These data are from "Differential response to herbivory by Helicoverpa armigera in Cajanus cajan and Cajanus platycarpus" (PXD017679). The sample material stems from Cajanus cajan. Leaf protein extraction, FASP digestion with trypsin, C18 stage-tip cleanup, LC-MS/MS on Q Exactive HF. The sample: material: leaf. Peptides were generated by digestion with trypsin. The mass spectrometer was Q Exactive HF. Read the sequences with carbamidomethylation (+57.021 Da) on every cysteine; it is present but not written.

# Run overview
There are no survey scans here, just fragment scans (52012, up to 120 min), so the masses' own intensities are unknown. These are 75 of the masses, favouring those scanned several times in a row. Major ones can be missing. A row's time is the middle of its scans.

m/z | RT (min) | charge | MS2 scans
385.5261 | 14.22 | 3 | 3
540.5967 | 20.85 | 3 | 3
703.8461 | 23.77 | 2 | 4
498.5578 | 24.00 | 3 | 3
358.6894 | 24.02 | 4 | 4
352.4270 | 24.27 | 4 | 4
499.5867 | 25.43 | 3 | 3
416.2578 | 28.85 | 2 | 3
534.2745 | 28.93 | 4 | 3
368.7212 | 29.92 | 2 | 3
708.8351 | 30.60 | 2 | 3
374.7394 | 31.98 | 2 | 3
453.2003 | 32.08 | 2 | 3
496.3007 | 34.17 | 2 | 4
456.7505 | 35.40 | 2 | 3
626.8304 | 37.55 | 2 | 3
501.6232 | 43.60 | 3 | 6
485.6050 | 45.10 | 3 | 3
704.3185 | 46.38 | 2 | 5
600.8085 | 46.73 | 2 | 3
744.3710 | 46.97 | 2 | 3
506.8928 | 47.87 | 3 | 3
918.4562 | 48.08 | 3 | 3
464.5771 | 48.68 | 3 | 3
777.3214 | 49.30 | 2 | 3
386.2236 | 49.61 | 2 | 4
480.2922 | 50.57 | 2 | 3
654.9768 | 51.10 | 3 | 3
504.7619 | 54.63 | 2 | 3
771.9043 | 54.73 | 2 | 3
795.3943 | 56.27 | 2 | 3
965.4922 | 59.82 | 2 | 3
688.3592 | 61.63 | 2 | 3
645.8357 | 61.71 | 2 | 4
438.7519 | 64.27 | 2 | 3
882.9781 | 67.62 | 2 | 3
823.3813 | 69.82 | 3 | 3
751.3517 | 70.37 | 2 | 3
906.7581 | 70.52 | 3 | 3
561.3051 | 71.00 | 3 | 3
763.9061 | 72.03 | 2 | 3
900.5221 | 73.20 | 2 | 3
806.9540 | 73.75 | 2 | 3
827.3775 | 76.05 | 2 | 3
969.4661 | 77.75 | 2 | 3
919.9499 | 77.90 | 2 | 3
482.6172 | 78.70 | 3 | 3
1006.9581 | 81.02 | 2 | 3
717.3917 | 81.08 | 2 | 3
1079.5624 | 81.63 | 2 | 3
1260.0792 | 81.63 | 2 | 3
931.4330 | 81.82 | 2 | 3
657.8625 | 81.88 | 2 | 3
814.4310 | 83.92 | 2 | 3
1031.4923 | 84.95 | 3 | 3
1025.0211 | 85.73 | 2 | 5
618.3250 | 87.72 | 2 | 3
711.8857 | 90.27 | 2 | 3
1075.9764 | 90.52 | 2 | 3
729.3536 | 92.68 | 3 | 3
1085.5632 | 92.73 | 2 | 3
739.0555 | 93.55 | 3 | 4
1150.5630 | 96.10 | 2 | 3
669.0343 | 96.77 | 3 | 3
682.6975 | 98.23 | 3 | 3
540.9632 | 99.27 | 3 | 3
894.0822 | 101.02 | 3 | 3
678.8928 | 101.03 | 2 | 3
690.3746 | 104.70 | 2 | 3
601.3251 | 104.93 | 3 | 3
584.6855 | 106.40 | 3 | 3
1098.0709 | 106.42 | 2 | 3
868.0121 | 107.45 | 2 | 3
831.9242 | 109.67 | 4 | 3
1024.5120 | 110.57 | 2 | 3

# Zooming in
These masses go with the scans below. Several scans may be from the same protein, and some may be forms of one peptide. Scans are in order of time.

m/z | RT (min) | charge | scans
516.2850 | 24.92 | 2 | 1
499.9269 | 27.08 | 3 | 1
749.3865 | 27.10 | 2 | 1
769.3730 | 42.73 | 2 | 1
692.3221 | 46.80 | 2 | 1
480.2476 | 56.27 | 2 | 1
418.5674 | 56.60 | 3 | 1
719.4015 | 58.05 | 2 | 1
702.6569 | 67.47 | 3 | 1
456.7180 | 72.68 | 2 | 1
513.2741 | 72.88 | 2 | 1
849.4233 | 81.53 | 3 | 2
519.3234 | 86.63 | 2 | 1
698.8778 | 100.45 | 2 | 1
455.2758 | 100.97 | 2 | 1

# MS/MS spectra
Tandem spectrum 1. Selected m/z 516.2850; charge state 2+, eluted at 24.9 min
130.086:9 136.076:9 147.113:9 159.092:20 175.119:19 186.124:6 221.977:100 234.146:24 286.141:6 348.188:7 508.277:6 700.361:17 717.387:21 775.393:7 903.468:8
Shortlist:
- KWQQLNSK, probability 0.95
Protein: Pre-mRNA-processing-splicing factor 8 (KK1_003044, A0A151SPN6)
Fragment matches: [(234.146, "y2"), (717.387, "y6"), (159.092, "W immonium"), (700.361, "y6-NH3"), (130.086, "y1-NH3"), (147.113, "y1"), (903.468, "y7"), (348.188, "y3")]

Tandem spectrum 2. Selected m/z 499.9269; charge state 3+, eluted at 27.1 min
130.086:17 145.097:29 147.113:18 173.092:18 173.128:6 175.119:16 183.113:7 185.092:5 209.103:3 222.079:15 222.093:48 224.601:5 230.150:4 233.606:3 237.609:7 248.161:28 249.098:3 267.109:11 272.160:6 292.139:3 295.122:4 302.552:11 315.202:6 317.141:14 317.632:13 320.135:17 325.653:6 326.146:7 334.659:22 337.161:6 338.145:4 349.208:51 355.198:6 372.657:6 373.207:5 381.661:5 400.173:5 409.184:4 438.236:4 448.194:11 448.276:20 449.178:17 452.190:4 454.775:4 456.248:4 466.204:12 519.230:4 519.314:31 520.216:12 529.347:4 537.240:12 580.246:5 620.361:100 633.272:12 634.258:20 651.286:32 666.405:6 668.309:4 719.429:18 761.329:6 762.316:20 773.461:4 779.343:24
Shortlist:
- QAHEANQVTAVTTK, probability 0.99
Protein: Pre-mRNA-processing-splicing factor 8 (KK1_003044, A0A151SPN6)
Fragment matches: [(620.361, "y6"), (349.208, "y3"), (651.286, "b6"), (519.314, "y5"), (145.097, "int(TA-CO)"), (248.161, "y2"), (779.343, "b7"), (448.276, "y4"), (634.258, "b6-NH3"), (762.316, "b7-NH3"), (719.429, "y7"), (147.113, "y1"), (173.092, "int(TA)"), (320.135, "b3-NH3"), (449.178, "b4-NH3"), (130.086, "y1-NH3"), (317.141, "b6-H2O++"), (317.632, "b6-NH3++"), (520.216, "b5-NH3"), (633.272, "b6-H2O"), (466.204, "b4"), (537.240, "b5"), (448.194, "b4-H2O"), (267.109, "int(HE)"), (326.146, "b6++"), (272.160, "int(VTA)"), (761.329, "b7-H2O"), (337.161, "b3"), (224.601, "b4-H2O++"), (373.207, "int(TAVT)"), (381.661, "b7-NH3++"), (230.150, "y2-H2O"), (519.230, "b5-H2O"), (452.190, "int(HEAN)"), (338.145, "int(AHE)"), (409.184, "int(AHEA)"), (233.606, "b4++"), (249.098, "int(HE-H2O)"), (209.103, "int(AH)")]

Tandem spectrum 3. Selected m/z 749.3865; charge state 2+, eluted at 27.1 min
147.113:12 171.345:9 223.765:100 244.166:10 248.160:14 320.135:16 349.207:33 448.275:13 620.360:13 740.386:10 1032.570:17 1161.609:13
The same neutral mass as scan 2, at another charge and at about the same time. Shared peaks include that scan's y1, y2, y3, y4 and y6.
Shortlist:
- QAHEANQVTAVTTK, probability 0.99
Protein: Pre-mRNA-processing-splicing factor 8 (KK1_003044, A0A151SPN6)
Fragment matches: [(349.207, "y3"), (1032.570, "y10"), (320.135, "b3-NH3"), (248.160, "y2"), (448.275, "y4"), (1161.609, "y11"), (620.360, "y6"), (147.113, "y1"), (740.386, "precursor-H2O++")]

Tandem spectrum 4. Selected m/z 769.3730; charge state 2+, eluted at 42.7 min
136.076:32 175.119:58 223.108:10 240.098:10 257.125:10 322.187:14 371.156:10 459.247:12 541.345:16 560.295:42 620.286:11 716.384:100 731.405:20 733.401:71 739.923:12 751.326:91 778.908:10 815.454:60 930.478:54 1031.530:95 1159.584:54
Shortlist:
- YSQQTDVGVTHFR, probability 0.99
Protein: Pre-mRNA-processing-splicing factor 8 (KK1_003044, A0A151SPN6)
Fragment matches: [(716.384, "y6"), (1031.530, "y9"), (815.454, "y7"), (175.119, "y1"), (930.478, "y8"), (1159.584, "y10"), (560.295, "y4"), (136.076, "Y immonium"), (322.187, "y2"), (459.247, "y3"), (257.125, "int(QQ)"), (223.108, "a2")]

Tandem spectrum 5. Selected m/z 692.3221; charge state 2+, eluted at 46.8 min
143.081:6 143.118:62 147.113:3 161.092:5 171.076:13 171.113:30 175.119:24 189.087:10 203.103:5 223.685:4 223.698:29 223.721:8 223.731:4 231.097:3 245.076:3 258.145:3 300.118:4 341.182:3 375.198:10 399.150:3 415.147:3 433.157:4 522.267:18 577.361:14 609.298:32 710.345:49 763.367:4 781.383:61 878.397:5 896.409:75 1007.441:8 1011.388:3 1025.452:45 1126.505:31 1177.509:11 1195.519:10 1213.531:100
Shortlist:
- AVSTEDATSFAER, probability 0.99
Protein: Ras-related protein Rab11B (KK1_045615, A0A151QT79)
Fragment matches: [(1213.531, "y11"), (896.409, "y8"), (143.118, "a2"), (781.383, "y7"), (710.345, "y6"), (1025.452, "y9"), (609.298, "y5"), (1126.505, "y10"), (171.113, "b2"), (175.119, "y1"), (522.267, "y4"), (171.076, "int(ST-H2O)"), (375.198, "y3"), (189.087, "int(ST)"), (1195.519, "y11-H2O"), (1007.441, "y9-H2O"), (161.092, "int(ST-CO)"), (878.397, "y8-H2O"), (203.103, "int(TE-CO)"), (433.157, "int(STED)"), (763.367, "y7-H2O"), (258.145, "b3"), (341.182, "b4-H2O"), (245.076, "int(ED)"), (231.097, "int(TE)")]

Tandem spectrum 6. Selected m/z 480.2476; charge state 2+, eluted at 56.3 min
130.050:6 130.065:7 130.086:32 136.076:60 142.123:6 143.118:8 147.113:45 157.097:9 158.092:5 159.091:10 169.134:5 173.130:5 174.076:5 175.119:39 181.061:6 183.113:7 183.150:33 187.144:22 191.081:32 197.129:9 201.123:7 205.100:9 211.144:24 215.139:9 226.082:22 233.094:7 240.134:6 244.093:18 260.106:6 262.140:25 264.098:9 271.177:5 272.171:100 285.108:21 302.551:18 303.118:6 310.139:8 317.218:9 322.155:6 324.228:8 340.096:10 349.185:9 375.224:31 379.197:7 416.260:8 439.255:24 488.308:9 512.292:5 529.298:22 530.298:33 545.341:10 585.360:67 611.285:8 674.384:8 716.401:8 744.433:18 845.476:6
Shortlist:
- ENMPLLDK, probability 0.99
Protein: Alpha-aminoadipic semialdehyde synthase (KK1_004060, A0A151SSQ2)
Fragment matches: [(585.360, "y5"), (147.113, "y1"), (130.086, "y1-NH3"), (375.224, "y3"), (262.140, "y2"), (439.255, "int(PLLD)"), (226.082, "b2-H2O"), (244.093, "b2"), (488.308, "y4"), (324.228, "int(PLL)"), (716.401, "y6")]

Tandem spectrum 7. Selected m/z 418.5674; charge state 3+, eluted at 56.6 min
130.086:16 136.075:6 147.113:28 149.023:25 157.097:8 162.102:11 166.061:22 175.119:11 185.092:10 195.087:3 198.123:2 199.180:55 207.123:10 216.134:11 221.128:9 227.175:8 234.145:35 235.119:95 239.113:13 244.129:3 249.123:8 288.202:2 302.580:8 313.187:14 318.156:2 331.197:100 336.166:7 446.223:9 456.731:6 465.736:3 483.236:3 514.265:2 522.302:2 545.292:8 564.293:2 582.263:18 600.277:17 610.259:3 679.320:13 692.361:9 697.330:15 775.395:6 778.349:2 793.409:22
Shortlist:
- LLPHTFVDPSK, probability 0.99
Protein: Alpha-aminoadipic semialdehyde synthase (KK1_004060, A0A151SSQ2)
Fragment matches: [(331.197, "y3"), (235.119, "int(PH)"), (199.180, "a2"), (234.145, "y2"), (147.113, "y1"), (793.409, "y7"), (130.086, "y1-NH3"), (697.330, "int(PHTFVD)"), (313.187, "y3-H2O"), (239.113, "int(HT)"), (216.134, "y2-H2O"), (207.123, "int(PH-CO)"), (185.092, "int(PS)"), (221.128, "int(TF-CO)"), (446.223, "y4"), (692.361, "y6"), (227.175, "b2"), (249.123, "int(TF)"), (545.292, "y5"), (157.097, "y3-H2O++"), (336.166, "int(PHT)"), (456.731, "y8-H2O++"), (775.395, "y7-H2O"), (465.736, "y8++"), (483.236, "int(PHTF)"), (514.265, "y9++"), (318.156, "int(PHT-H2O)")]

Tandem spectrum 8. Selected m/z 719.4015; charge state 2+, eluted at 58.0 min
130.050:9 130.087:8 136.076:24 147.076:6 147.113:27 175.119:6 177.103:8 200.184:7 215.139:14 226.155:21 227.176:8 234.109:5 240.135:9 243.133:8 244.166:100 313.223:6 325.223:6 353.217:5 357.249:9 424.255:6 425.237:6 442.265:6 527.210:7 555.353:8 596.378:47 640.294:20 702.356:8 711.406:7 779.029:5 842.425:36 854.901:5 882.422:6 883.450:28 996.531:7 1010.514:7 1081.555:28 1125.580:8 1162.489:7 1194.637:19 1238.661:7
Shortlist:
- KALEIGDDPAALPK, probability 0.99
Protein: Ras-related protein Rab11B (KK1_045615, A0A151QT79)
Fragment matches: [(244.166, "y2"), (596.378, "y6"), (842.425, "b8"), (1081.555, "b11"), (883.450, "y9"), (147.113, "y1"), (226.155, "y2-H2O"), (1194.637, "b12"), (215.139, "int(LE-CO)"), (357.249, "y3"), (240.135, "int(PAA)"), (1125.580, "y11"), (555.353, "b5"), (130.087, "y1-NH3"), (243.133, "int(LE)"), (711.406, "y7"), (1238.661, "y12"), (996.531, "y10"), (1010.514, "b10"), (424.255, "b4-H2O"), (442.265, "b4"), (425.237, "b4-NH3"), (313.223, "b3"), (353.217, "int(PAAL)")]

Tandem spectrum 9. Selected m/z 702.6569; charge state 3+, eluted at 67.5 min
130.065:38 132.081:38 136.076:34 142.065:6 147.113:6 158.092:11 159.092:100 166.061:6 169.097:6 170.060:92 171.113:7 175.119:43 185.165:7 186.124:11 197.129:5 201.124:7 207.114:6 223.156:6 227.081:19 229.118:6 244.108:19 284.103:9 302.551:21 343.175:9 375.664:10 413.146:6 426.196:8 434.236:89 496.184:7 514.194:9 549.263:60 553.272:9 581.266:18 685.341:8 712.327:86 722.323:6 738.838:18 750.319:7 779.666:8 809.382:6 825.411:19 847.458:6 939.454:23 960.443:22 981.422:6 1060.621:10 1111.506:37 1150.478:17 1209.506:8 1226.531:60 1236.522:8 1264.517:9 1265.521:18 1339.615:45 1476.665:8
Shortlist:
- WGGETVHIDGDNLYDSATR, probability 0.99
Protein: Alpha-aminoadipic semialdehyde synthase (KK1_004060, A0A151SSQ2)
Fragment matches: [(159.092, "W immonium"), (434.236, "y4"), (712.327, "y6"), (549.263, "y5"), (1226.531, "y11"), (1339.615, "y12"), (175.119, "y1"), (1111.506, "y10"), (136.076, "Y immonium"), (939.454, "y8"), (960.443, "y18++"), (244.108, "b2"), (825.411, "y7"), (738.838, "y13++"), (158.092, "y1-NH3"), (1264.517, "b12-NH3"), (1209.506, "y11-NH3"), (1476.665, "y13"), (201.124, "int(TV)"), (229.118, "int(ID)")]

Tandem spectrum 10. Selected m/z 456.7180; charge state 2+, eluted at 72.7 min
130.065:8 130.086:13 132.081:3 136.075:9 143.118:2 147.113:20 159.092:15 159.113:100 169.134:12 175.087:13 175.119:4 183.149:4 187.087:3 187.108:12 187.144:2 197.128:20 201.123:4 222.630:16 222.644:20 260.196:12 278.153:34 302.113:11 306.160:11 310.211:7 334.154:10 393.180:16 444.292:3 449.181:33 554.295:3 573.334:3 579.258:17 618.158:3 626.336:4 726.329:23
Shortlist:
- SVFWDMK, probability 0.99
Protein: Pre-mRNA-processing-splicing factor 8 (KK1_003044, A0A151SPN6)
Fragment matches: [(159.113, "a2"), (278.153, "y2"), (449.181, "int(FWD)"), (726.329, "y5"), (147.113, "y1"), (579.258, "y4"), (393.180, "y3"), (159.092, "W immonium"), (130.086, "y1-NH3"), (187.108, "b2"), (302.113, "int(WD)"), (306.160, "int(FW-CO)"), (334.154, "int(FW)")]

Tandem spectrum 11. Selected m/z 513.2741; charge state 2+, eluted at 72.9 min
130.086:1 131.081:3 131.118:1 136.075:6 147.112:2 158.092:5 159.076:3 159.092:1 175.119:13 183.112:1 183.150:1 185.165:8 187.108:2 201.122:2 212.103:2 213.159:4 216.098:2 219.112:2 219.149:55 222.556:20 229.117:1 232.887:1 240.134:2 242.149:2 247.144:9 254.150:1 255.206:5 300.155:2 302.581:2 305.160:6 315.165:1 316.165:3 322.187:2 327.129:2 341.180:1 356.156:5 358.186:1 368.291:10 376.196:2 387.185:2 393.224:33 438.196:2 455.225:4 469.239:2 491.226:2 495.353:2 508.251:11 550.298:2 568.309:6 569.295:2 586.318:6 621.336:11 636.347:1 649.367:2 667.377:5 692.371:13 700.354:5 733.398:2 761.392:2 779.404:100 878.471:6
Shortlist:
- FVSAIDAFR, probability 0.99
Protein: Uncharacterized protein At4g01050 family (KK1_018724, A0A151TAT6)
Fragment matches: [(779.404, "y7"), (219.149, "a2"), (393.224, "y3"), (692.371, "y6"), (175.119, "y1"), (621.336, "y5"), (508.251, "y4"), (247.144, "b2"), (878.471, "y8"), (305.160, "y2-NH3"), (158.092, "y1-NH3"), (159.076, "int(SA)"), (316.165, "b3-H2O"), (131.081, "int(SA-CO)"), (491.226, "y4-NH3"), (761.392, "y7-H2O"), (219.112, "int(AF)"), (300.155, "int(AID)"), (201.122, "int(ID-CO)"), (376.196, "y3-NH3"), (387.185, "int(SAID)"), (322.187, "y2"), (187.108, "int(VS)"), (229.117, "int(ID)")]

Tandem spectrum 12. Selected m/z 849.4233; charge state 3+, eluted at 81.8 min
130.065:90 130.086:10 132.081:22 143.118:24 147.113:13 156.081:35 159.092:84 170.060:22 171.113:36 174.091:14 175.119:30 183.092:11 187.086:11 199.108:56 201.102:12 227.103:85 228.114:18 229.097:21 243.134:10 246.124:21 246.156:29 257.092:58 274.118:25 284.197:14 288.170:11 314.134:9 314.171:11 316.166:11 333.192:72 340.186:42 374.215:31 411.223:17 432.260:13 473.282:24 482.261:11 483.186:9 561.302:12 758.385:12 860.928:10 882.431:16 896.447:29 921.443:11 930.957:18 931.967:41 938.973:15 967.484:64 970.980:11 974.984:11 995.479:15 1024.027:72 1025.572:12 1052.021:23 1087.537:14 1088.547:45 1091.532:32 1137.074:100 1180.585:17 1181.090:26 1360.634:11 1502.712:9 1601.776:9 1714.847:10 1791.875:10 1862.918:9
Shortlist: none found

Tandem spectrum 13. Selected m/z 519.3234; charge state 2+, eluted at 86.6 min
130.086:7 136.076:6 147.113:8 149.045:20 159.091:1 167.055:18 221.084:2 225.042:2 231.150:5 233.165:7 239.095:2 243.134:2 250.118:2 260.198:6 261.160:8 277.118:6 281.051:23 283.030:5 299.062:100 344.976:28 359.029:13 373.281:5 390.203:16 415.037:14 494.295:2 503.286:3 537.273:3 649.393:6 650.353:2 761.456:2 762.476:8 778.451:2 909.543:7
Shortlist:
- KFLFELLK, probability 0.90
Protein: Alpha-aminoadipic semialdehyde synthase (KK1_004060, A0A151SSQ2)
Fragment matches: [(762.476, "y6"), (147.113, "y1"), (909.543, "y7"), (130.086, "y1-NH3"), (649.393, "y5"), (260.198, "y2"), (373.281, "y3"), (778.451, "b6")]

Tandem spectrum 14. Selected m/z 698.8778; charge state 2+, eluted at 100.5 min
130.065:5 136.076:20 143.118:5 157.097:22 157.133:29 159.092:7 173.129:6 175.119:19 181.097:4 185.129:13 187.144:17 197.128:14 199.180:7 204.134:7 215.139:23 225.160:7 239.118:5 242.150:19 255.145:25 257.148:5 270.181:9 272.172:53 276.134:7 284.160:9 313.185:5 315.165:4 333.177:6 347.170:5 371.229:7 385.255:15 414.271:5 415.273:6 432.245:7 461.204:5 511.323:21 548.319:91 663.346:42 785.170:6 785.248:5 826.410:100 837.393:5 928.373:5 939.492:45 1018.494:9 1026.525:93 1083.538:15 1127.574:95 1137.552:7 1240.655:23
Shortlist:
- GVLTSLYDYIPR, probability 0.99
Protein: Alpha-aminoadipic semialdehyde synthase (KK1_004060, A0A151SSQ2)
Fragment matches: [(826.410, "y6"), (1127.574, "y9"), (1026.525, "y8"), (548.319, "y4"), (272.172, "y2"), (939.492, "y7"), (663.346, "y5"), (255.145, "y2-NH3"), (215.139, "int(LT)"), (1240.655, "y10"), (157.097, "b2"), (136.076, "Y immonium"), (175.119, "y1"), (187.144, "int(LT-CO)"), (385.255, "y3"), (197.128, "int(LT-H2O)"), (270.181, "b3"), (371.229, "b4")]

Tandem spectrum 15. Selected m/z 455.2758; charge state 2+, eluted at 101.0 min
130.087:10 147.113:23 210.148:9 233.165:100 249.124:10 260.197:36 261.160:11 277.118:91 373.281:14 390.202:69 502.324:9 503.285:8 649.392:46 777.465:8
Against scan 13, the neutral mass is about 128.10 Da lighter. Shared peaks include scan 13's y1, y2, y3 and y5.
Shortlist:
- FLFELLK, probability 0.99
Protein: Alpha-aminoadipic semialdehyde synthase (KK1_004060, A0A151SSQ2)
Fragment matches: [(233.165, "a2"), (277.118, "int(FE)"), (390.202, "int(LFE)"), (649.392, "y5"), (260.197, "y2"), (147.113, "y1"), (373.281, "y3"), (261.160, "b2"), (130.087, "y1-NH3"), (249.124, "int(FE-CO)"), (502.324, "y4"), (503.285, "int(LFEL)")]

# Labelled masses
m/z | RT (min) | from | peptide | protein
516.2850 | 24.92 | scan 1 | KWQQLNSK | Pre-mRNA-processing-splicing factor 8 (A0A151SPN6)
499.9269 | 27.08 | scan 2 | QAHEANQVTAVTTK | Pre-mRNA-processing-splicing factor 8 (A0A151SPN6)
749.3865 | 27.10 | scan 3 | QAHEANQVTAVTTK | Pre-mRNA-processing-splicing factor 8 (A0A151SPN6)
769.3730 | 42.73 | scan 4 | YSQQTDVGVTHFR | Pre-mRNA-processing-splicing factor 8 (A0A151SPN6)
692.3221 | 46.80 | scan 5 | AVSTEDATSFAER | Ras-related protein Rab11B (A0A151QT79)
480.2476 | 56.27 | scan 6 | ENMPLLDK | Alpha-aminoadipic semialdehyde synthase (A0A151SSQ2)
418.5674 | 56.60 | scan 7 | LLPHTFVDPSK | Alpha-aminoadipic semialdehyde synthase (A0A151SSQ2)
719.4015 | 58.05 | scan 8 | KALEIGDDPAALPK | Ras-related protein Rab11B (A0A151QT79)
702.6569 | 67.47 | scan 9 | WGGETVHIDGDNLYDSATR | Alpha-aminoadipic semialdehyde synthase (A0A151SSQ2)
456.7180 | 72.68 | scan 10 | SVFWDMK | Pre-mRNA-processing-splicing factor 8 (A0A151SPN6)
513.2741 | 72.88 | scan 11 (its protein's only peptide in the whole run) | FVSAIDAFR | Uncharacterized protein At4g01050 family (A0A151TAT6) (rests on one peptide)
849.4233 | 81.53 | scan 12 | no label | -
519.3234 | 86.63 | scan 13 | KFLFELLK | Alpha-aminoadipic semialdehyde synthase (A0A151SSQ2)
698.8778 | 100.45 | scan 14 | GVLTSLYDYIPR | Alpha-aminoadipic semialdehyde synthase (A0A151SSQ2)
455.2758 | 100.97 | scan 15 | FLFELLK | Alpha-aminoadipic semialdehyde synthase (A0A151SSQ2)

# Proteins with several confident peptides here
- Scans 1, 2, 3, 4 and 10: 4 peptides of Pre-mRNA-processing-splicing factor 8 (KK1_003044, A0A151SPN6). These scans cover residues 56-63, 809-815, 1000-1012 and 1690-1703 of its 1994 residues.
- Scans 5 and 8: 2 peptides of Ras-related protein Rab11B (KK1_045615, A0A151QT79). These scans cover residues 135-147 and 181-194 of its 217 residues.
- Scans 6, 7, 9, 13, 14 and 15: 6 peptides of Alpha-aminoadipic semialdehyde synthase (KK1_004060, A0A151SSQ2). These scans cover residues 102-109, 221-231, 428-439, 778-796 and 864-871 of its 1041 residues.